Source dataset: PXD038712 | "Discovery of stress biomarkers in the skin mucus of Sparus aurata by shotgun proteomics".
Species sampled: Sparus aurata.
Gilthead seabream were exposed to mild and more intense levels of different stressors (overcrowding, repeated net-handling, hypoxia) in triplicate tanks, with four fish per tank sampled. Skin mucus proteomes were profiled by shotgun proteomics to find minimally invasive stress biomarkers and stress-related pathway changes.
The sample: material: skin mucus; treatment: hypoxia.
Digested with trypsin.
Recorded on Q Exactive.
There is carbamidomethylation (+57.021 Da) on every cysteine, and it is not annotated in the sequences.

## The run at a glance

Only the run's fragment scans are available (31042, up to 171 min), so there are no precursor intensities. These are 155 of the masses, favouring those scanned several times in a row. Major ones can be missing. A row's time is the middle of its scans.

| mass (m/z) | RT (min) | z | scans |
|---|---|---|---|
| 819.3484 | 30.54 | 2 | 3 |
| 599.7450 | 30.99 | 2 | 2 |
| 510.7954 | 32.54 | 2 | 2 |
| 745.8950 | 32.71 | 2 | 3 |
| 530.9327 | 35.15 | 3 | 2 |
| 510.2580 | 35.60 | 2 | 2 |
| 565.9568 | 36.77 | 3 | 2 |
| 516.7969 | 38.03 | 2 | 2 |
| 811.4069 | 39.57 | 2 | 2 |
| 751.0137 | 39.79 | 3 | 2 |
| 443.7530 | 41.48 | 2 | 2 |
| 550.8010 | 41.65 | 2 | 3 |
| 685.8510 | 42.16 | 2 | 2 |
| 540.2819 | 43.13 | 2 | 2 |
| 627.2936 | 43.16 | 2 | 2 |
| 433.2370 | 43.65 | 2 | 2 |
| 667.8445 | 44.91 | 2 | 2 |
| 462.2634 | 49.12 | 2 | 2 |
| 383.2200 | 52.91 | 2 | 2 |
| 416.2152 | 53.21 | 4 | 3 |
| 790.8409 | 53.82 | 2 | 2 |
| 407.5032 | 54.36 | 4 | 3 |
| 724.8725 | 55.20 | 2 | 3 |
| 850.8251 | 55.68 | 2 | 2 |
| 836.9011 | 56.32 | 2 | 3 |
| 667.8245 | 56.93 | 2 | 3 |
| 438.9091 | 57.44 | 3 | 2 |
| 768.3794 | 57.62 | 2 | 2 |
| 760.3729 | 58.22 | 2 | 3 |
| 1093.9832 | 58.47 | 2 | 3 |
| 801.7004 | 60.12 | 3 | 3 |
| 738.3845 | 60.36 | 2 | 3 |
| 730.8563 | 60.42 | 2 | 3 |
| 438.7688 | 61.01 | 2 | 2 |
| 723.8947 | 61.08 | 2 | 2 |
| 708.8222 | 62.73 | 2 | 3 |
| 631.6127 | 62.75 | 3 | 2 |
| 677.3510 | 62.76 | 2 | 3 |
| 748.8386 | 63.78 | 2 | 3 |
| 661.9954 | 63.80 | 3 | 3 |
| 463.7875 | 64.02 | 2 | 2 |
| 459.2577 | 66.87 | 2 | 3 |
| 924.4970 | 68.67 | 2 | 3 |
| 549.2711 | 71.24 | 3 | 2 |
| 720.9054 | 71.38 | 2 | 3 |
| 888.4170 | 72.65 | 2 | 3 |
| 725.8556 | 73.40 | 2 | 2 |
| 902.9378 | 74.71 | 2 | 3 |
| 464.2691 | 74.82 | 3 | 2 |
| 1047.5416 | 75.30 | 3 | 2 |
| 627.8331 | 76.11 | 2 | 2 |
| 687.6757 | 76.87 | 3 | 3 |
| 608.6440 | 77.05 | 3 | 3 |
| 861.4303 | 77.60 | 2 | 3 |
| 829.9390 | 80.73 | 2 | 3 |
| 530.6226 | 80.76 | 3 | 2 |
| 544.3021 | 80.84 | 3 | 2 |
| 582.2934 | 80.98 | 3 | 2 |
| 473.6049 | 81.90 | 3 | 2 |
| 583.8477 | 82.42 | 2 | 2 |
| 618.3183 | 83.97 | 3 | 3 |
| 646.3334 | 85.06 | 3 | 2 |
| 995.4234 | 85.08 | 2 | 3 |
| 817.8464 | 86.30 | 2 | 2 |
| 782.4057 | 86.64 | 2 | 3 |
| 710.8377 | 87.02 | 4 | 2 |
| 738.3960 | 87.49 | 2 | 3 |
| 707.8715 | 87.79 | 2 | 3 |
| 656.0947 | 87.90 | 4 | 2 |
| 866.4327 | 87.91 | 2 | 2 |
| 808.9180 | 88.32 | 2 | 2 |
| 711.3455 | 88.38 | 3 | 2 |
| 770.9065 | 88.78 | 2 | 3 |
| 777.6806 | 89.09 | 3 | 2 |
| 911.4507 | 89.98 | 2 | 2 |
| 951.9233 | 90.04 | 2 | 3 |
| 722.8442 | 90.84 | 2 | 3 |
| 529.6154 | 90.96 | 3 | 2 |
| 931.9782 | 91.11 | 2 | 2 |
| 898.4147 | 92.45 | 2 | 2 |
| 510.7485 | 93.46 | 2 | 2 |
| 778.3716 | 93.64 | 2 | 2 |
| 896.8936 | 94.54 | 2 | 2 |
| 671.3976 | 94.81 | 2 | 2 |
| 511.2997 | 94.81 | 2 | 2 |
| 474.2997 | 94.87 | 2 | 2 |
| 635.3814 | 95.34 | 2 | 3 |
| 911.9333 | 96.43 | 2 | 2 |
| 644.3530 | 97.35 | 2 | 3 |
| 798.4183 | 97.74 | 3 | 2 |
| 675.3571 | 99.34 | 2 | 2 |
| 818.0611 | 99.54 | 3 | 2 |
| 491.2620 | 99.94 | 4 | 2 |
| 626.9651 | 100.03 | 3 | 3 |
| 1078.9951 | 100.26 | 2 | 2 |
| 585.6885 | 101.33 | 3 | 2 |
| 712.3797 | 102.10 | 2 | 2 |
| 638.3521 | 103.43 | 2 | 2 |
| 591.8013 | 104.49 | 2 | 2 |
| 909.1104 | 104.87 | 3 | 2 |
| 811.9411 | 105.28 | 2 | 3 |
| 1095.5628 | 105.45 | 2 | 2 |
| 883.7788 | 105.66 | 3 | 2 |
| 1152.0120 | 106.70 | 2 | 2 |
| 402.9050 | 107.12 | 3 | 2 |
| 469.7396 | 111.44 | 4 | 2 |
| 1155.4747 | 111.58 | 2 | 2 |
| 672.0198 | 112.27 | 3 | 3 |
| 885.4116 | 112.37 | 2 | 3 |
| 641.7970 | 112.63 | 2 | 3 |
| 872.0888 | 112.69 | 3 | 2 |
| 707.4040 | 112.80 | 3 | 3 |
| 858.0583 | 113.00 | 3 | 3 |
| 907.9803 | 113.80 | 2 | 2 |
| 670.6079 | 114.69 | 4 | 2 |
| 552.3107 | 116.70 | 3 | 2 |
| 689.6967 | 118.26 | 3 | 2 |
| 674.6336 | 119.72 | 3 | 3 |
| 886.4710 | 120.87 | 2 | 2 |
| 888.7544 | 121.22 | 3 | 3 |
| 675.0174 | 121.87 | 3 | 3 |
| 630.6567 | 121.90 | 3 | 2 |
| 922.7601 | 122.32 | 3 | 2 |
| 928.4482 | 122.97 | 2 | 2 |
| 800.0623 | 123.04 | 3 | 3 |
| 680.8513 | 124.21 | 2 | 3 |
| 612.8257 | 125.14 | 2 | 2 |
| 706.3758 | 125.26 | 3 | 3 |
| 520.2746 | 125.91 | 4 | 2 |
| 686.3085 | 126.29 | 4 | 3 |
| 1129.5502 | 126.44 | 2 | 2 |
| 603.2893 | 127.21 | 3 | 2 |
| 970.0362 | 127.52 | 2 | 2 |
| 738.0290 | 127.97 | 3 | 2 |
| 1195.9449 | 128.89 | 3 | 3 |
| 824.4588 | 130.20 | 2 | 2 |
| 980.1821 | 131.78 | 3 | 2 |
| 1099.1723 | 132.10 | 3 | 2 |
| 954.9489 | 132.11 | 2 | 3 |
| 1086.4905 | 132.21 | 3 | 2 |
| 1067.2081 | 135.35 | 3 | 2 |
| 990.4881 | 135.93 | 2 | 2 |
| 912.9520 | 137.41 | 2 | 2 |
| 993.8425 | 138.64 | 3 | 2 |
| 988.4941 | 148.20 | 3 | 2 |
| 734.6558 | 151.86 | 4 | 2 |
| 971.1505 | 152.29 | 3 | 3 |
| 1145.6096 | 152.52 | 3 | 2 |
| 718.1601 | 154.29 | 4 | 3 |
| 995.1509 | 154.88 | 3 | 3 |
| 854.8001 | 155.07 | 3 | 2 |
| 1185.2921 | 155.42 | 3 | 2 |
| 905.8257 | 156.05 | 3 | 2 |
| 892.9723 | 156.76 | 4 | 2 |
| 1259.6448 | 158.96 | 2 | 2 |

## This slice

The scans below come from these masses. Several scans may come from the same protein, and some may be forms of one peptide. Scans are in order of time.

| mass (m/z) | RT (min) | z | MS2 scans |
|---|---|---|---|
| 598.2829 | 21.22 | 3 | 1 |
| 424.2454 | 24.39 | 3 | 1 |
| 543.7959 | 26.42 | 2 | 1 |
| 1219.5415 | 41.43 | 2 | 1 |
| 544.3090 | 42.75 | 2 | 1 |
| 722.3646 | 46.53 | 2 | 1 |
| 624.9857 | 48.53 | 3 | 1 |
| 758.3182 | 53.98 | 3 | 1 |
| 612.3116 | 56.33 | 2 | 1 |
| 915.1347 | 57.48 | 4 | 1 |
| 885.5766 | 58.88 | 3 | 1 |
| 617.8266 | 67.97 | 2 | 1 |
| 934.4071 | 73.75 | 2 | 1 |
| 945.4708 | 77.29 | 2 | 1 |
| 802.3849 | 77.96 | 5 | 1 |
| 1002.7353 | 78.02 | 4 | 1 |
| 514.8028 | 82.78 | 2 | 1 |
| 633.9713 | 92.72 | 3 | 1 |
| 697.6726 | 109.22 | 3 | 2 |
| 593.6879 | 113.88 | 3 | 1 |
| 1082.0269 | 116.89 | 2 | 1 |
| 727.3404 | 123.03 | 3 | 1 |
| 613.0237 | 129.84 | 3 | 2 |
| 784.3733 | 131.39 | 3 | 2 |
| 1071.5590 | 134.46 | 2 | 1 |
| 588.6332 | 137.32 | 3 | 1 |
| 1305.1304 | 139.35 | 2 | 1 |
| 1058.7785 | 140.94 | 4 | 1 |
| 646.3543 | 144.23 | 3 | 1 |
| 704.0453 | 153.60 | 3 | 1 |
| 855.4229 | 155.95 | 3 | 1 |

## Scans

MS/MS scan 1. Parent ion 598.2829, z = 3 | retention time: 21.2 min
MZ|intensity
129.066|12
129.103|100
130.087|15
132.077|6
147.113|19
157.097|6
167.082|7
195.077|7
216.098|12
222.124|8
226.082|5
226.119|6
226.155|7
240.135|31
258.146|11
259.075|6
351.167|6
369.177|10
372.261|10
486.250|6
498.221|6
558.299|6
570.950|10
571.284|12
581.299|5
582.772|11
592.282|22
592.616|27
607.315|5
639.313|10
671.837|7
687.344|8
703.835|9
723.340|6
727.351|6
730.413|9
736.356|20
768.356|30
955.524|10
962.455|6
Candidates, best first:
1. EKEELEQREAEM[+15.9949]QK | 0.90
Source protein: Eukaryotic translation initiation factor 3 subunit A (EIF3A, A0A671XTV4)
Fragment ions: {"129.10": "y1-H2O", "130.09": "y1-NH3", "147.11": "y1", "240.14": "b2-H2O", "258.15": "b2", "369.18": "b3-H2O", "498.22": "b4-H2O", "582.77": "y9++", "592.28": "precursor-H2O+++", "592.62": "precursor-NH3+++", "607.32": "y10-CH4SO++", "639.31": "y10++", "671.84": "y11-CH4SO++", "703.84": "y11++", "736.36": "y12-CH4SO++", "768.36": "y12++"}

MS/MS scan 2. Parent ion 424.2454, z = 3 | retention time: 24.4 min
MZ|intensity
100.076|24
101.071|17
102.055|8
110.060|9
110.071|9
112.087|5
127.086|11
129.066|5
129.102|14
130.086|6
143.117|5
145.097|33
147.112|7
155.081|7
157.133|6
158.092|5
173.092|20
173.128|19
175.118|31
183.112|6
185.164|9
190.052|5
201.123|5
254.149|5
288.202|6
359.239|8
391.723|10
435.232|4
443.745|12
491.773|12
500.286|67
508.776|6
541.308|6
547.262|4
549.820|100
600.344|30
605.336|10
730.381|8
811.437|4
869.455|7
Candidates, best first:
1. ATVIRENQAIR | 0.99
Source protein: Major vault protein (MVP, A0A671WGR6)
Fragment ions: {"101.07": "immonium Q", "102.06": "immonium E", "112.09": "immonium R-NH3", "145.10": "a2", "155.08": "b2-H2O", "158.09": "y1-NH3", "173.09": "b2", "173.13": "internal-TV-CO", "175.12": "y1", "183.11": "internal-TV-H2O", "201.12": "internal-TV", "254.15": "b3-H2O", "288.20": "y2", "359.24": "y3", "435.23": "y7-NH3++", "443.75": "y7++", "491.77": "y8-NH3++", "500.29": "y8++", "541.31": "y9-NH3++", "549.82": "y9++", "600.34": "y10++", "730.38": "y6", "869.46": "y7-NH3"}

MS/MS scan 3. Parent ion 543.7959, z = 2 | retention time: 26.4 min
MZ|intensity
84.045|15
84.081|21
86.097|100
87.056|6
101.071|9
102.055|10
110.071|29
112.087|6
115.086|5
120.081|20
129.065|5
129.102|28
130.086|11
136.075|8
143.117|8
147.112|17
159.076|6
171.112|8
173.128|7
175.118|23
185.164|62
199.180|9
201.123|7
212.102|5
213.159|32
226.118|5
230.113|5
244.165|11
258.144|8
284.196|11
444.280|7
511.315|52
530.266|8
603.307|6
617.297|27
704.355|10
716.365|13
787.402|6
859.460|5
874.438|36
Candidates, best first:
1. VLSAVSGNPSR | 0.90
Source protein: tRNA (guanine(26)-N(2))-dimethyltransferase (TRMT1, A0A671TKZ8)
Fragment ions: {"86.10": "immonium L/I", "87.06": "immonium N", "112.09": "immonium R-NH3", "143.12": "internal-AV-CO", "159.08": "internal-SA", "171.11": "internal-AV", "173.13": "internal-LS-CO", "175.12": "y1", "185.16": "a2", "201.12": "internal-LS", "212.10": "internal-NP", "213.16": "b2", "258.14": "internal-SAV", "530.27": "y5", "617.30": "y6", "716.37": "y7", "787.40": "y8", "874.44": "y9"}

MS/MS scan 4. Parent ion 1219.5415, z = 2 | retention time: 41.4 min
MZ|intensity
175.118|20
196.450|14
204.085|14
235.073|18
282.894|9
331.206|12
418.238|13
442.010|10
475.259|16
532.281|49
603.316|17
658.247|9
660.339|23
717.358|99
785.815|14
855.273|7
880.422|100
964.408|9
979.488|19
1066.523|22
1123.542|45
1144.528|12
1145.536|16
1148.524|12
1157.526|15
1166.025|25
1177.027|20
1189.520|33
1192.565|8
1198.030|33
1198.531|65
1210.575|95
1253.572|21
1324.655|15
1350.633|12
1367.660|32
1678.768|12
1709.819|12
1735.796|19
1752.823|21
Candidates, best first: no peptide assigned

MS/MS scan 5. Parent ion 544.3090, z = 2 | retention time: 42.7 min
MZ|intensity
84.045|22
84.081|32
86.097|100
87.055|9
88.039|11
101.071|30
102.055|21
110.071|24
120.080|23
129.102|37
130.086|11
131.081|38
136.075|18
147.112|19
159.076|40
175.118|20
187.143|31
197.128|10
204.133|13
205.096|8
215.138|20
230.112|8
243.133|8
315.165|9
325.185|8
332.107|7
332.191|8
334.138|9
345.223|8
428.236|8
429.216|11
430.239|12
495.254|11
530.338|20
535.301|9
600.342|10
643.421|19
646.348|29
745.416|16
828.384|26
Candidates, best first:
1. ITQVSVDAVR | 0.99
Source protein: Exocyst complex component 2 (EXOC2, A0A671VY31)
Fragment ions: {"84.05": "immonium Q-NH3", "86.10": "immonium L/I", "88.04": "immonium D", "101.07": "immonium Q", "175.12": "y1", "187.14": "a2", "197.13": "b2-H2O", "215.14": "b2", "315.17": "y6-NH3++", "325.19": "b3-H2O", "345.22": "y3", "428.24": "y8-H2O++", "535.30": "precursor-H2O++", "646.35": "y6", "745.42": "y7"}

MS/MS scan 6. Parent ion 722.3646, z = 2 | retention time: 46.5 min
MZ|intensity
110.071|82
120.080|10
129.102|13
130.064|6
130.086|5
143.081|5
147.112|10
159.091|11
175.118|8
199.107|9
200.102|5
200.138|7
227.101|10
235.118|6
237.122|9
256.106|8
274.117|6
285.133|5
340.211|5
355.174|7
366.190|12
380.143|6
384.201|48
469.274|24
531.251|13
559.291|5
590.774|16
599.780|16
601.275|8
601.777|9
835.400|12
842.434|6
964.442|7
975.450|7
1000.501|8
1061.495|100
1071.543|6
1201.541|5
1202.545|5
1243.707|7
Candidates, best first:
1. WSVASATASNPPQK | 0.99
Source protein: Tight junction protein 3 (tjp3, A0A671U5G7)
Fragment ions: {"129.10": "y1-H2O", "130.09": "y1-NH3", "147.11": "y1", "159.09": "immonium W", "256.11": "b2-H2O", "274.12": "b2", "355.17": "b3-H2O", "469.27": "y4", "531.25": "b5", "842.43": "y8", "975.45": "b10", "1000.50": "y10", "1071.54": "y11"}

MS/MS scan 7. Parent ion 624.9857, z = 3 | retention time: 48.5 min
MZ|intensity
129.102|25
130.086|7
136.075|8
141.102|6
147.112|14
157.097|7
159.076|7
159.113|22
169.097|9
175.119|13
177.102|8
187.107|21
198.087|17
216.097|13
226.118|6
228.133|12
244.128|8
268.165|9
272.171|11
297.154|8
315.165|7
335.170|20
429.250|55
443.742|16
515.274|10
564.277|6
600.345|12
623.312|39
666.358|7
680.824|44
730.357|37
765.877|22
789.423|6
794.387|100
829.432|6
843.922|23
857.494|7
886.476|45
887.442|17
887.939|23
Candidates, best first:
1. VSVGAVDSEGDTRPSALGR | 0.99
Source protein: Exocyst complex component 2 (EXOC2, A0A671VY31)
Fragment ions: {"129.10": "internal-VG-CO", "157.10": "internal-VG", "159.08": "internal-SA", "159.11": "a2", "169.10": "b2-H2O", "175.12": "y1", "187.11": "b2", "226.12": "internal-SVG-H2O", "228.13": "internal-VGA", "244.13": "internal-SVG", "268.17": "b3-H2O", "315.17": "internal-SVGA", "429.25": "y8++", "515.27": "y10++", "600.35": "y6", "623.31": "y12++", "680.82": "y13++", "730.36": "y14++", "765.88": "y15++", "794.39": "y16++", "843.92": "y17++", "857.49": "y8", "887.44": "y18++", "887.94": "y18++ isotope"}

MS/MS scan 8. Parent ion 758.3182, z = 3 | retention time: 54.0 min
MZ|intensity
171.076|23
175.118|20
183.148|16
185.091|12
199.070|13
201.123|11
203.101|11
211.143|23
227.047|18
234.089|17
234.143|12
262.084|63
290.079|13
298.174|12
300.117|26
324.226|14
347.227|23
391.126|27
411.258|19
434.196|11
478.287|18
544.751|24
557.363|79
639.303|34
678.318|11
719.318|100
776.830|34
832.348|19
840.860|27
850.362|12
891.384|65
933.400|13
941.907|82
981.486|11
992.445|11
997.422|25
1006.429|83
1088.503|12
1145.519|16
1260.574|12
Candidates, best first:
1. TCETTQDCPLAEGCGDRFR | 0.99
Source protein: Complement component C7 (c7a, A0A671V8N2)
Fragment ions: {"175.12": "y1", "183.15": "internal-PL-CO", "185.09": "internal-TT-H2O", "203.10": "internal-TT", "211.14": "internal-PL", "234.09": "a2", "262.08": "b2", "290.08": "internal-CE", "391.13": "b3", "434.20": "y7++", "478.29": "y3", "639.30": "y11++", "719.32": "y12++", "776.83": "y13++", "832.35": "y14-NH3++", "840.86": "y14++", "850.36": "y7-NH3", "891.38": "y15++", "933.40": "y16-NH3++", "941.91": "y16++", "997.42": "y17-H2O++", "1006.43": "y17++", "1260.57": "y11-NH3"}

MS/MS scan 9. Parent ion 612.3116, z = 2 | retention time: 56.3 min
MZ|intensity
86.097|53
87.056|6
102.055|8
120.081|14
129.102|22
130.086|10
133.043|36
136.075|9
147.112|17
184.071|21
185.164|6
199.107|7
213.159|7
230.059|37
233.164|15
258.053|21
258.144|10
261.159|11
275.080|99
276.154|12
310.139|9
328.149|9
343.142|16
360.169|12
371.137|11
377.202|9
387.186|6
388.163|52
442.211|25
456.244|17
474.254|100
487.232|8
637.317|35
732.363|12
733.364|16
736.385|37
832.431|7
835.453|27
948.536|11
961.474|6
Candidates, best first: unknown

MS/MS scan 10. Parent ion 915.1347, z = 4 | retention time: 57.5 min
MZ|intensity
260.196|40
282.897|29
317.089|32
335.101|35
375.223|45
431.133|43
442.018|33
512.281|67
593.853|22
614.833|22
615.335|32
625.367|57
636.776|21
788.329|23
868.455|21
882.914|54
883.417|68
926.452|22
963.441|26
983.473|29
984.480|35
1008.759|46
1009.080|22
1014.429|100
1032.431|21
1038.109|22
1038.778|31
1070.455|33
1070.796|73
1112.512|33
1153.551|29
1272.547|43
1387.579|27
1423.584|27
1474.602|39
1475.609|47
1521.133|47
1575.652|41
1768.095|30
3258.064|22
Candidates, best first:
1. SCSNPAPVNGGQHCIGETSETSDCEDQDLHDLK | 0.90
Source protein: Complement component C7 (c7a, A0A671V8N2)
Fragment ions: {"260.20": "y2", "317.09": "b3-H2O", "335.10": "b3", "375.22": "y3", "431.13": "b4-H2O", "512.28": "y4", "625.37": "y5", "636.78": "y10++", "788.33": "y13++", "868.46": "y7", "983.47": "y8", "984.48": "y8 isotope", "1014.43": "y27+++", "1038.11": "y28+++", "1070.46": "y29+++", "1070.80": "y29+++ isotope", "1112.51": "y9", "1272.55": "y10", "1387.58": "y11", "1474.60": "y12", "1475.61": "y12 isotope", "1521.13": "y27++", "1575.65": "y13"}

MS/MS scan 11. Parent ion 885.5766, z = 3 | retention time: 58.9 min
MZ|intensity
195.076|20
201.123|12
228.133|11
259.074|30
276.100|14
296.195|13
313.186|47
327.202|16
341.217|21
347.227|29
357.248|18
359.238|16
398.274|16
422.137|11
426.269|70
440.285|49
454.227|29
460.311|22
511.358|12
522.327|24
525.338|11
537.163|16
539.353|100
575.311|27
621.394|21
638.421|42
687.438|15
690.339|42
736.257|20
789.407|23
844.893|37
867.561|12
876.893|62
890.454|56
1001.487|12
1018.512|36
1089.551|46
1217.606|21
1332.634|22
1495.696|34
Candidates, best first: no confident match
Some peaks fit a peptide that may have been co-isolated: QM[+15.9949]YDQAQTVDTDALR [z=2] - b2 276.10, y3 359.24, y5 575.31, y6 690.34, y7 789.41, y8 890.45, y9 1018.51, y10 1089.55, y11 1217.61, y12 1332.63, y13 1495.70

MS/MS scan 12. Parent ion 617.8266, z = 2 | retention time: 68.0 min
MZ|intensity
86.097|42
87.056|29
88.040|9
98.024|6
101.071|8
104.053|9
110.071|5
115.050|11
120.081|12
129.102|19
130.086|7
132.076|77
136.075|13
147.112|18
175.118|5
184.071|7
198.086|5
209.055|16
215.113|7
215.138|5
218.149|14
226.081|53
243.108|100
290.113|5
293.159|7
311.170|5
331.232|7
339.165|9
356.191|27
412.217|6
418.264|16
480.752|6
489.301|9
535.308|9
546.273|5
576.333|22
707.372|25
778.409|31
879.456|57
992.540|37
Candidates, best first:
1. NQLTAMSASLAK | 0.99
Source protein: Eukaryotic translation initiation factor 3 subunit A (EIF3A, A0A671XTV4)
Fragment ions: {"86.10": "immonium L/I", "87.06": "a1", "101.07": "immonium Q", "104.05": "immonium M", "129.10": "y1-H2O", "130.09": "y1-NH3", "147.11": "y1", "215.11": "a2", "215.14": "internal-LT", "218.15": "y2", "226.08": "b2-NH3", "243.11": "b2", "290.11": "internal-AMS", "331.23": "y3", "339.17": "b3-NH3", "356.19": "b3", "418.26": "y4", "489.30": "y5", "576.33": "y6", "707.37": "y7", "778.41": "y8", "879.46": "y9", "992.54": "y10"}

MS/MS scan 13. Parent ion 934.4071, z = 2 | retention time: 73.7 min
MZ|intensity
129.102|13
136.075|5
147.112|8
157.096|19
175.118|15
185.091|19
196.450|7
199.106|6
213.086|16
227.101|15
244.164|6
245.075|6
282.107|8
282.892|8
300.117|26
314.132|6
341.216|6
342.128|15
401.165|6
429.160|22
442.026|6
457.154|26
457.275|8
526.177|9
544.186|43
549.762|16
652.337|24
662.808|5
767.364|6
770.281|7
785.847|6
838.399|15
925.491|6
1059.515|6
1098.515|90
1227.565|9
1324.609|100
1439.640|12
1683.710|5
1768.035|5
Candidates, best first:
1. SPDEDPEPYADNYSLR | 0.99
Source protein: Tight junction protein 3 (tjp3, A0A671U5G7)
Fragment ions: {"136.08": "immonium Y", "157.10": "a2", "175.12": "y1", "185.09": "b2", "199.11": "internal-PE-CO", "213.09": "internal-PD", "227.10": "internal-PE", "245.08": "internal-DE", "282.11": "b3-H2O", "300.12": "b3", "342.13": "internal-PDE", "401.17": "a4", "429.16": "b4", "457.15": "internal-PDED", "526.18": "b5-H2O", "544.19": "b5", "549.76": "y9++", "652.34": "y5", "662.81": "y11++", "767.36": "y6", "770.28": "b7", "838.40": "y7", "1098.52": "y9", "1227.57": "y10", "1324.61": "y11", "1439.64": "y12", "1683.71": "y14"}

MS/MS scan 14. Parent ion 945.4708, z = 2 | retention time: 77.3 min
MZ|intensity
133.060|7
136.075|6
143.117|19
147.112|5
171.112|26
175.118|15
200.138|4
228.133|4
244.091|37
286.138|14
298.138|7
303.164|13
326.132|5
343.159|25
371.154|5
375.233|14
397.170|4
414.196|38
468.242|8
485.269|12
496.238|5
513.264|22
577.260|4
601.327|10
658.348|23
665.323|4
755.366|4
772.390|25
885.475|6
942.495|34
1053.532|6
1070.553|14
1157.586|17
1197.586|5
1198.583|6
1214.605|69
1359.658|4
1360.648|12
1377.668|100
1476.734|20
Candidates, best first:
1. AVDQVYGSQGLNGPESLR | 0.99
Source protein: Dynactin subunit 1 (DCTN1, A0A671VPS1)
Fragment ions: {"136.08": "immonium Y", "143.12": "a2", "171.11": "b2", "175.12": "y1", "200.14": "internal-QV-CO", "228.13": "internal-QV", "244.09": "internal-DQ", "286.14": "b3", "343.16": "internal-VDQ", "371.15": "internal-GPES", "375.23": "y3", "397.17": "b4-NH3", "414.20": "b4", "485.27": "a5", "496.24": "b5-NH3", "513.26": "b5", "601.33": "y5", "658.35": "y6", "755.37": "y7-NH3", "772.39": "y7", "885.48": "y8", "942.50": "y9", "1053.53": "y10-NH3", "1070.55": "y10", "1157.59": "y11", "1197.59": "y12-NH3", "1198.58": "y12-NH3 isotope", "1214.61": "y12", "1359.66": "y13-H2O", "1360.65": "y13-NH3", "1377.67": "y13", "1476.73": "y14"}

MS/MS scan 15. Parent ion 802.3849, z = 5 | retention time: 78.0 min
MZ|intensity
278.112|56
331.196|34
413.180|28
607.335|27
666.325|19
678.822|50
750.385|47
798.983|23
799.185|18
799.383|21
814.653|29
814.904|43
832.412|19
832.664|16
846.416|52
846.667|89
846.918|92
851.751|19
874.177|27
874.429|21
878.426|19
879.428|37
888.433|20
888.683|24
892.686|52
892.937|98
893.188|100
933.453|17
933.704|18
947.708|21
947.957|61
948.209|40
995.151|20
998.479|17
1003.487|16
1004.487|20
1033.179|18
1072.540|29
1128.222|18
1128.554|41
Candidates, best first:
1. GYGYGQGAGTLSTDKGESLGITHEEPAPHRPTSNPNPSK | 0.90
Source protein: Cysteine and glycine-rich protein 1 (CSRP1, A0A671WEY6)
Fragment ions: {"278.11": "b3", "331.20": "y3", "750.39": "y14++", "798.98": "precursor-NH3^5", "799.19": "precursor-NH3^5 isotope", "799.38": "precursor-NH3^5 2nd isotope", "814.90": "y15++", "832.41": "y23+++", "879.43": "y16++", "947.96": "y17++", "995.15": "y28+++", "998.48": "y18++", "1128.22": "y33+++", "1128.55": "y33+++ isotope"}

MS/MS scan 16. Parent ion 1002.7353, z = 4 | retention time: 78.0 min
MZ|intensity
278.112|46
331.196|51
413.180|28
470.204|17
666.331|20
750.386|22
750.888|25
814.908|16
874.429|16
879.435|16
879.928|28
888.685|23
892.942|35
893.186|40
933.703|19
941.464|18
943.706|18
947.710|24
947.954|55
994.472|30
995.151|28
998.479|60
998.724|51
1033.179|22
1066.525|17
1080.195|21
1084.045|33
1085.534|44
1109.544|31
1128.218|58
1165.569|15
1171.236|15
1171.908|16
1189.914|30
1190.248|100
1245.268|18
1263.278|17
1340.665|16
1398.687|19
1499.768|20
The same neutral mass as scan 15, at another charge and at about the same time. The peaks in common include that scan's y3, y14++, y15++, y16++, y17++, y18++, y28+++ and y33+++.
Candidates, best first:
1. GYGYGQGAGTLSTDKGESLGITHEEPAPHRPTSNPNPSK | 0.90
Source protein: Cysteine and glycine-rich protein 1 (CSRP1, A0A671WEY6)
Fragment ions: {"278.11": "b3", "331.20": "y3", "666.33": "y12++", "750.39": "y14++", "750.89": "y14++ isotope", "814.91": "y15++", "879.44": "y16++", "941.46": "y9", "947.71": "y37++++", "947.95": "y17++", "995.15": "y28+++", "998.48": "y18++", "1066.53": "y30+++", "1085.53": "y31+++", "1128.22": "y33+++", "1189.91": "y35+++", "1190.25": "y35+++ isotope", "1263.28": "y37+++", "1340.67": "y25++", "1499.77": "y14"}

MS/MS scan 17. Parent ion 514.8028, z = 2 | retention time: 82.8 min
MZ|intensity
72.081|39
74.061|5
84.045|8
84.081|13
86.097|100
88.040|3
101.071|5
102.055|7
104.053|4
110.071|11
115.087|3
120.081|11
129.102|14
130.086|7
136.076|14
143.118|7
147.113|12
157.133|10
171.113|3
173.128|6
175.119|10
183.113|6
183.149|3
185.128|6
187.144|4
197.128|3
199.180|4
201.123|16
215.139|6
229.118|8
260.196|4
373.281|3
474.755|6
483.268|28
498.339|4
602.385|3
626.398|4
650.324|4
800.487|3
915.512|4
Candidates, best first:
1. LDENLALLK | 0.99
Source protein: Dynactin subunit 1 (DCTN1, A0A671VPS1)
Fragment ions: {"84.05": "immonium E-H2O", "84.08": "immonium K-NH3", "86.10": "immonium L/I", "88.04": "immonium D", "102.06": "immonium E", "129.10": "y1-H2O", "130.09": "y1-NH3", "147.11": "y1", "201.12": "a2", "229.12": "b2", "260.20": "y2", "373.28": "y3", "800.49": "y7", "915.51": "y8"}

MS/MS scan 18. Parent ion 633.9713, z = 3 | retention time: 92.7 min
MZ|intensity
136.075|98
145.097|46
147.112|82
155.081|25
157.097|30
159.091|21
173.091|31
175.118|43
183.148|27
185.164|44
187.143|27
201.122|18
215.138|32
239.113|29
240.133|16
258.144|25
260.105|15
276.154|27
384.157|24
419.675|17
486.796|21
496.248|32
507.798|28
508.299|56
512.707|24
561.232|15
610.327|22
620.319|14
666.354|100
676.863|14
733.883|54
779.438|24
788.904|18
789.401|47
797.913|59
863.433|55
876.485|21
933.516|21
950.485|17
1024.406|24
Candidates, best first:
1. THFDHEAEGPIGLSFSR | 0.99
Source protein: Tight junction protein 3 (tjp3, A0A671U5G7)
Fragment ions: {"175.12": "y1", "239.11": "b2", "240.13": "internal-GLS-H2O", "258.14": "internal-GLS", "384.16": "b6++", "419.68": "b7++", "496.25": "y4", "512.71": "b9++", "561.23": "b10++", "666.35": "y6", "779.44": "y7", "876.49": "y8", "933.52": "y9", "1024.41": "b9"}

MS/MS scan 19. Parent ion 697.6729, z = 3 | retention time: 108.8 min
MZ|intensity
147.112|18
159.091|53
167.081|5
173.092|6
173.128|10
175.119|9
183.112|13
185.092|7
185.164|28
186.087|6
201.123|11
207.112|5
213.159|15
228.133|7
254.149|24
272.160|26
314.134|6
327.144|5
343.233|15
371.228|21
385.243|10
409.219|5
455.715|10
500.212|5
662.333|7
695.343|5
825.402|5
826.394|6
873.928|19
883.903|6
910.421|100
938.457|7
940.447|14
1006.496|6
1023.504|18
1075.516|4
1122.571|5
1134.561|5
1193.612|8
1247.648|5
Candidates, best first:
1. ASWPSEWLQDTKGEDTLK | 0.90
Source protein: Glutathione S-transferase rho (LOC115578778, A0A671U4W1)
Fragment ions: {"147.11": "y1", "159.09": "immonium W", "314.13": "internal-PSE", "327.14": "b3-H2O", "343.23": "y3-H2O", "500.21": "internal-WPSE", "662.33": "y6", "825.40": "y14++", "873.93": "y15++", "1006.50": "y9", "1134.56": "y10", "1247.65": "y11"}

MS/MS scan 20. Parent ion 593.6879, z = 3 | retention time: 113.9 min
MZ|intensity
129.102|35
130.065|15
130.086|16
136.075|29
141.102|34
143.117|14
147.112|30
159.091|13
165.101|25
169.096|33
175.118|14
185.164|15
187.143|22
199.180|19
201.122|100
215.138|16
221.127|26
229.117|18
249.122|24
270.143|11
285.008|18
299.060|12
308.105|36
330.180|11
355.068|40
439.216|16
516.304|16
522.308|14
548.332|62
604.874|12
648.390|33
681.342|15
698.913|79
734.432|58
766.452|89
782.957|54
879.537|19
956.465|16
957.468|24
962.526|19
Candidates, best first:
1. LTPATSLPSLLLRPSGR | 0.90
Source protein: Dynactin subunit 1 (DCTN1, A0A671VPS1)
Fragment ions: {"175.12": "y1", "187.14": "a2", "215.14": "b2", "270.14": "internal-TPA", "522.31": "y15+++", "548.33": "y10++", "604.87": "y11++", "648.39": "y12++", "698.91": "y13++", "734.43": "y14++", "782.96": "y15++"}

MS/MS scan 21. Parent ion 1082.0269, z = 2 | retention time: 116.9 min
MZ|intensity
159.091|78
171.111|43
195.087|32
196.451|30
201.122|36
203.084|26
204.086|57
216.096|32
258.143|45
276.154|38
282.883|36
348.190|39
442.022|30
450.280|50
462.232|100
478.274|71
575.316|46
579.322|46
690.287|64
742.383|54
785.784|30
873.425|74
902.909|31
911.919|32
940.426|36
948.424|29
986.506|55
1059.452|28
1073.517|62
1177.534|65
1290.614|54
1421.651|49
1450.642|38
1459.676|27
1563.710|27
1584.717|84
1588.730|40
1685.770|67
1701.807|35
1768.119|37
Candidates, best first:
1. AVIGHTYMLTQDEELWEK | 0.99
Source protein: Major vault protein (MVP, A0A671WGR6)
Fragment ions: {"159.09": "immonium W", "171.11": "b2", "195.09": "internal-GH", "258.14": "y2-H2O", "276.15": "y2", "450.28": "a5", "462.23": "y3", "478.27": "b5", "575.32": "y4", "579.32": "b6", "742.38": "b7", "873.43": "b8", "902.91": "y14-H2O++", "911.92": "y14++", "940.43": "y15++", "948.42": "y7", "986.51": "b9", "1059.45": "y8-NH3", "1177.53": "y9", "1290.61": "y10", "1421.65": "y11", "1459.68": "b13", "1584.72": "y12", "1588.73": "b14", "1685.77": "y13", "1701.81": "b15"}

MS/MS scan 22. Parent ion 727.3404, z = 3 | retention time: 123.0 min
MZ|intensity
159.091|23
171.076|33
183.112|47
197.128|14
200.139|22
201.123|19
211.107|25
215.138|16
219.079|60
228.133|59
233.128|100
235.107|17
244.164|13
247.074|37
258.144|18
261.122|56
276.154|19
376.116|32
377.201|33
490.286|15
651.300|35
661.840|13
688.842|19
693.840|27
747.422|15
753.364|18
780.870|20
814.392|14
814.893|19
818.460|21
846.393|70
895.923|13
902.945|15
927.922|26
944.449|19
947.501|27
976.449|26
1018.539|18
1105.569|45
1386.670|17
Candidates, best first:
1. DMELWELQEEERISNMK | 0.90
Source protein: Eukaryotic translation initiation factor 3 subunit A (EIF3A, A0A671XTV4)
Fragment ions: {"159.09": "immonium W", "219.08": "a2", "247.07": "b2", "261.12": "y2-NH3", "376.12": "b3", "688.84": "y11++", "753.36": "y12++", "902.95": "y14++"}

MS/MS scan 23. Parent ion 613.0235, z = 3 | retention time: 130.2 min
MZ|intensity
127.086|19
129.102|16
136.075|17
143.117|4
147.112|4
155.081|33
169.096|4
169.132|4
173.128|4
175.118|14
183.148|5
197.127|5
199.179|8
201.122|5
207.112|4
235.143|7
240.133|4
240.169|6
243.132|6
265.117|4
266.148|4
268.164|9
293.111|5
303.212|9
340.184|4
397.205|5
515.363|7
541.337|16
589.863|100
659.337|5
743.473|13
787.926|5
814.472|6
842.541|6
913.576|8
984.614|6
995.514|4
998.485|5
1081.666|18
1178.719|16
Candidates, best first:
1. GPLEYVPPAAVEVVLKR | 0.99
Source protein: Major vault protein (MVP, A0A671WGR6)
Fragment ions: {"127.09": "a2", "136.08": "immonium Y", "155.08": "b2", "169.10": "internal-PA", "169.13": "internal-VP-CO", "175.12": "y1", "197.13": "internal-VP", "240.13": "internal-PAA", "240.17": "a3", "243.13": "internal-LE", "265.12": "internal-EY-CO", "266.15": "internal-PPA", "268.16": "b3", "293.11": "internal-EY", "303.21": "y2", "340.18": "internal-PLE", "397.21": "b4", "515.36": "y4", "541.34": "y10++", "589.86": "y11++", "659.34": "b6", "743.47": "y6", "842.54": "y7", "913.58": "y8", "984.61": "y9", "995.51": "b10", "1081.67": "y10", "1178.72": "y11"}

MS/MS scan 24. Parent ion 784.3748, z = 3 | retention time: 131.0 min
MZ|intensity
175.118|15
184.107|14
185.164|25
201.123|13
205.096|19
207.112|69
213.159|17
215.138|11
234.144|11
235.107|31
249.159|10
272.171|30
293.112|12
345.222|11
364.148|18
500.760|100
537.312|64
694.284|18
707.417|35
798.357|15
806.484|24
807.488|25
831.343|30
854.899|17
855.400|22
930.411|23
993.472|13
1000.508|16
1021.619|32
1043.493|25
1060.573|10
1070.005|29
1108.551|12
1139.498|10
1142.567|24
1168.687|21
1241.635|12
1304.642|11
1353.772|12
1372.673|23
Candidates, best first:
1. FGISDGDTSVMVVLVHSEDESK | 0.90
Source protein: EKC/KEOPS complex subunit TPRKB (tprkb, A0A671YSS6)
Fragment ions: {"205.10": "b2", "234.14": "y2", "694.28": "y6", "831.34": "y7", "930.41": "y8", "1043.49": "y9", "1142.57": "y10", "1241.64": "y11", "1372.67": "y12"}

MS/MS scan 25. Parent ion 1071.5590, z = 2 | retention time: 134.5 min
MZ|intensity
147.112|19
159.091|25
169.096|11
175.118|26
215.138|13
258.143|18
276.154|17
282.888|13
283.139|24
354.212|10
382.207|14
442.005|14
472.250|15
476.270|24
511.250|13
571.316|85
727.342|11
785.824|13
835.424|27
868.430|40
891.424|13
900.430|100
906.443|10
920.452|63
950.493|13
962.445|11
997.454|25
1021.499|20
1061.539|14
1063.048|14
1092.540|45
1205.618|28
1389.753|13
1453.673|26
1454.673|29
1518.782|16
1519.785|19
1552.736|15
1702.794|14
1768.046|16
Candidates, best first:
1. ELPANVEALLATPHDPLADR | 0.90
Source protein: Major vault protein (MVP, A0A671WGR6)
Fragment ions: {"175.12": "y1", "215.14": "a2", "283.14": "internal-PAN", "382.21": "internal-PANV", "511.25": "internal-PANVE", "571.32": "y5", "920.45": "y8", "950.49": "y18++", "1021.50": "y9", "1063.05": "precursor-NH3++", "1092.54": "y10", "1205.62": "y11", "1518.78": "y14", "1519.79": "y14 isotope"}

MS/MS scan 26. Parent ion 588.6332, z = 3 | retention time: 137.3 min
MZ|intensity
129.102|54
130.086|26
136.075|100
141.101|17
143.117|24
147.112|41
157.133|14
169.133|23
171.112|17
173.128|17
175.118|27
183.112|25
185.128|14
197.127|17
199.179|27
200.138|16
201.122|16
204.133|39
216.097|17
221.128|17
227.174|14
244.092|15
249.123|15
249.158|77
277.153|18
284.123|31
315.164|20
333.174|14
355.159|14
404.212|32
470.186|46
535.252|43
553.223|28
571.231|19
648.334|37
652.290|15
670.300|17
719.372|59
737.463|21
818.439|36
Candidates, best first:
1. LYPADADTVVAIMAEGK | 0.99
Source protein: Malignant T-cell-amplified sequence (MCTS2, A0A671WDS0)
Fragment ions: {"129.10": "y1-H2O", "130.09": "y1-NH3", "136.08": "immonium Y", "143.12": "internal-VA-CO", "147.11": "y1", "157.13": "internal-AI-CO", "171.11": "internal-VA", "173.13": "internal-TV-CO", "183.11": "internal-TV-H2O", "185.13": "internal-AI", "201.12": "internal-TV", "204.13": "y2", "249.16": "a2", "277.15": "b2", "284.12": "internal-PAD", "315.16": "y3-H2O", "333.17": "y3", "355.16": "internal-PADA", "404.21": "y4", "470.19": "internal-PADAD", "535.25": "y5", "571.23": "internal-PADADT", "648.33": "y6", "719.37": "y7", "818.44": "y8"}

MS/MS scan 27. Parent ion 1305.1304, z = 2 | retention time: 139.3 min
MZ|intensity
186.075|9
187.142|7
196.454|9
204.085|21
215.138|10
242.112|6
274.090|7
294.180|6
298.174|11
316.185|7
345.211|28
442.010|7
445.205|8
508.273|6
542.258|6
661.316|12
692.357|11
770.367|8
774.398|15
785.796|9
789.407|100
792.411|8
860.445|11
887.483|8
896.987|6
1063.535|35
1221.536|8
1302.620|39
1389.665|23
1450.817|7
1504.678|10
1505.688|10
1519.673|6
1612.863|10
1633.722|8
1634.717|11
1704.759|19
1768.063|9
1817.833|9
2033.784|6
Candidates, best first:
1. TLTLTDFLAEDSPGGGSSAPPSYPTK | 0.99
Source protein: Eukaryotic translation initiation factor 4B (EIF4B, A0A671XHA2)
Fragment ions: {"187.14": "a2", "215.14": "b2", "242.11": "internal-SPG", "298.17": "b3-H2O", "316.19": "b3", "345.21": "y3", "445.21": "internal-PPSY", "508.27": "y4", "542.26": "internal-PPSYP", "692.36": "y6", "774.40": "b7-H2O", "789.41": "y7", "792.41": "b7", "860.45": "y8", "887.48": "b8-H2O", "1302.62": "y14", "1389.67": "y15", "1504.68": "y16", "1505.69": "y16 isotope", "1633.72": "y17", "1634.72": "y17 isotope", "1704.76": "y18", "1817.83": "y19"}

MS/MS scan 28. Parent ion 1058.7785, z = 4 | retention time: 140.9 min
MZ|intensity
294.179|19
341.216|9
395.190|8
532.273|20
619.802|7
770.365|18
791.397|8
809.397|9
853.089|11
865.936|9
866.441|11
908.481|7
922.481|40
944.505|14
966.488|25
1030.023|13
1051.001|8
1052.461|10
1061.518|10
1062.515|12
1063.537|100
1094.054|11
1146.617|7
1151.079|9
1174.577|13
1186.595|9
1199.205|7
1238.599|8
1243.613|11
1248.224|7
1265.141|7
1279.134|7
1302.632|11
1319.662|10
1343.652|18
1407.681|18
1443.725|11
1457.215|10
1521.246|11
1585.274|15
Candidates, best first:
1. YRELTAGLQEANRDLISQQNANAEQVQQPPAELFDFK | 0.99
Source protein: Dynactin subunit 1 (DCTN1, A0A671VPS1)
Fragment ions: {"294.18": "y2", "395.19": "internal-PPAE", "532.27": "y9++", "791.40": "b7", "809.40": "b14++", "853.09": "b23+++", "865.94": "b15++", "866.44": "b15++ isotope", "922.48": "b16++", "966.49": "y8", "1030.02": "b18++", "1063.54": "y9", "1094.05": "b19++", "1151.08": "b20++", "1174.58": "y10-NH3", "1186.60": "b21++", "1243.61": "b22++", "1279.13": "b23++", "1302.63": "y11-NH3", "1319.66": "y11", "1343.65": "b24++", "1407.68": "b25++", "1443.73": "y25++", "1457.22": "b26++", "1521.25": "b27++", "1585.27": "b28++"}

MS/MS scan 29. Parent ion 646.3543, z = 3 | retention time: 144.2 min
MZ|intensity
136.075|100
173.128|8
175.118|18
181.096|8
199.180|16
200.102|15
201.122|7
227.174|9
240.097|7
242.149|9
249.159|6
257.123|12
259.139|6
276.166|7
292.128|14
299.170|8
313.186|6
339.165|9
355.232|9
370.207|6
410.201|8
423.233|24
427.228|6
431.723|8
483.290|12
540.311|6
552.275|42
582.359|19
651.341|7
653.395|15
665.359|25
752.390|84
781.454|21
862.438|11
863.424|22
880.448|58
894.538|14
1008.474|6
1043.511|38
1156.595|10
Candidates, best first:
1. LLQQVAQIYQSIEFTR | 0.99
Source protein: Eukaryotic translation initiation factor 3 subunit A (EIF3A, A0A671XTV4)
Fragment ions: {"136.08": "immonium Y", "173.13": "internal-SI-CO", "175.12": "y1", "199.18": "a2", "200.10": "internal-AQ", "201.12": "internal-SI", "227.17": "b2", "242.15": "internal-LQ", "257.12": "internal-QQ", "259.14": "y2-NH3", "276.17": "y2", "292.13": "internal-YQ", "299.17": "internal-QVA", "313.19": "internal-AQI", "355.23": "b3", "370.21": "internal-LQQ", "423.23": "y3", "427.23": "internal-QQVA", "431.72": "y7-H2O++", "483.29": "b4", "552.28": "y4", "582.36": "b5", "653.40": "b6", "665.36": "y5", "752.39": "y6", "781.45": "b7", "862.44": "y7-H2O", "863.42": "y7-NH3", "880.45": "y7", "894.54": "b8", "1043.51": "y8", "1156.60": "y9"}

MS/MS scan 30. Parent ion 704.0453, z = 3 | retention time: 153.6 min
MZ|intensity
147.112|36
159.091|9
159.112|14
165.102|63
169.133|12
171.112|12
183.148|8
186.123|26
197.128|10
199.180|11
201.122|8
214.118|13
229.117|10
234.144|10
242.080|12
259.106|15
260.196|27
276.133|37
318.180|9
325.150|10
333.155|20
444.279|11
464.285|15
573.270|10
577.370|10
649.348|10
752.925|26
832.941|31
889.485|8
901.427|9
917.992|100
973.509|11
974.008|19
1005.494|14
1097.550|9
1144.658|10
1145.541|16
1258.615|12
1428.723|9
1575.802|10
Candidates, best first:
1. FQGLCGFRPVEEILGFLK | 0.99
Source protein: Mannose-6-phosphate isomerase (MPI, A0A671X7M3)
Fragment ions: {"147.11": "y1", "169.13": "internal-PV-CO", "171.11": "internal-GL", "197.13": "internal-PV", "201.12": "internal-VE-CO", "229.12": "internal-VE", "259.11": "b2-NH3", "260.20": "y2", "276.13": "b2", "318.18": "internal-LGF", "333.16": "b3", "464.29": "y4", "577.37": "y5", "752.93": "y13++", "832.94": "y14++", "889.49": "y15++", "917.99": "y16++", "1144.66": "y10", "1145.54": "b10-NH3"}

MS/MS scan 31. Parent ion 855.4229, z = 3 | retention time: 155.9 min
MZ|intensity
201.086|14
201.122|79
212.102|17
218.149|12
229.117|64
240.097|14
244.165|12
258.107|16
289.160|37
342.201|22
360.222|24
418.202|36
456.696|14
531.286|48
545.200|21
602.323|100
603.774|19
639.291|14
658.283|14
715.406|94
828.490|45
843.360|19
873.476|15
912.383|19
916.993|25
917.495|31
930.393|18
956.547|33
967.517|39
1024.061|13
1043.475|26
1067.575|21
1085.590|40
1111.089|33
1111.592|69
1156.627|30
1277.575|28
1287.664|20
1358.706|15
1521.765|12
Candidates, best first: not identified

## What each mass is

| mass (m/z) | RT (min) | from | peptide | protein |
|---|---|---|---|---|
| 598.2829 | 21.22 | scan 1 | EKEELEQREAEM[+15.9949]QK | EIF3A |
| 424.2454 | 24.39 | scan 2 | ATVIRENQAIR | MVP |
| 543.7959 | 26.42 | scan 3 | VLSAVSGNPSR | TRMT1 |
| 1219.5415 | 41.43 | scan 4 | not assigned | - |
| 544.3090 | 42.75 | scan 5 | ITQVSVDAVR | EXOC2 |
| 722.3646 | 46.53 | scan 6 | WSVASATASNPPQK | tjp3 |
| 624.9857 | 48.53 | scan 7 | VSVGAVDSEGDTRPSALGR | EXOC2 |
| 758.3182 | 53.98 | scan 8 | TCETTQDCPLAEGCGDRFR | c7a |
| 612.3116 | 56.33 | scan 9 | not assigned | - |
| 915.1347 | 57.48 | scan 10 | SCSNPAPVNGGQHCIGETSETSDCEDQDLHDLK | c7a |
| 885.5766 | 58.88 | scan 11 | not assigned | - |
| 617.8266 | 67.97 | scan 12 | NQLTAMSASLAK | EIF3A |
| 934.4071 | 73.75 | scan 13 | SPDEDPEPYADNYSLR | tjp3 |
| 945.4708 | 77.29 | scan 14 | AVDQVYGSQGLNGPESLR | DCTN1 |
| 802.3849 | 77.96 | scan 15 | GYGYGQGAGTLSTDKGESLGITHEEPAPHRPTSNPNPSK | CSRP1 |
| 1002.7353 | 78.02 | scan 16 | GYGYGQGAGTLSTDKGESLGITHEEPAPHRPTSNPNPSK | CSRP1 |
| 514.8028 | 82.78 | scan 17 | LDENLALLK | DCTN1 |
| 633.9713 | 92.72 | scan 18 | THFDHEAEGPIGLSFSR | tjp3 |
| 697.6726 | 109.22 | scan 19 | ASWPSEWLQDTKGEDTLK | Glutathione S-transferase rho (A0A671U4W1) |
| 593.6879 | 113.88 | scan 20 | LTPATSLPSLLLRPSGR | DCTN1 |
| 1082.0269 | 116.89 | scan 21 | AVIGHTYMLTQDEELWEK | MVP |
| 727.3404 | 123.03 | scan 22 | DMELWELQEEERISNMK | EIF3A |
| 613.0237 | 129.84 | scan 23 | GPLEYVPPAAVEVVLKR | MVP |
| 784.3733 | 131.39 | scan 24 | FGISDGDTSVMVVLVHSEDESK | tprkb |
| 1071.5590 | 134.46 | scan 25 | ELPANVEALLATPHDPLADR | MVP |
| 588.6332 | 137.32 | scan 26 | LYPADADTVVAIMAEGK | MCTS2 |
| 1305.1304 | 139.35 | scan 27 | TLTLTDFLAEDSPGGGSSAPPSYPTK | EIF4B |
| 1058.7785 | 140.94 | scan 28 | YRELTAGLQEANRDLISQQNANAEQVQQPPAELFDFK | DCTN1 |
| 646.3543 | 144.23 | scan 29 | LLQQVAQIYQSIEFTR | EIF3A |
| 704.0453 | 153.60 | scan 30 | FQGLCGFRPVEEILGFLK | MPI |
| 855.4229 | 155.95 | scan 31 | not assigned | - |

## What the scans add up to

- Scans 1, 12, 22 and 29: 4 peptides of Eukaryotic translation initiation factor 3 subunit A (EIF3A, A0A671XTV4). These scans cover residues 439-454, 521-532, 590-603 and 721-737 of its 1231 residues.
- Scans 2, 21, 23 and 25: 4 peptides of Major vault protein (MVP, A0A671WGR6). These scans cover residues 178-188, 395-411 and 434-471 of its 882 residues.
- Scans 5 and 7: 2 peptides of Exocyst complex component 2 (EXOC2, A0A671VY31). These scans cover residues 398-416 and 742-751 of its 936 residues.
- Scans 6, 13 and 18: 3 peptides of Tight junction protein 3 (tjp3, A0A671U5G7). These scans cover residues 546-559, 798-814 and 1166-1181 of its 1339 residues.
- Scans 8 and 10: 2 peptides of Complement component C7 (c7a, A0A671V8N2). These scans cover residues 57-75 and 504-536 of its 826 residues.
- Scans 14, 17, 20 and 28: 4 peptides of Dynactin subunit 1 (DCTN1, A0A671VPS1). These scans cover residues 123-139, 509-545, 862-879 and 987-995 of its 1261 residues.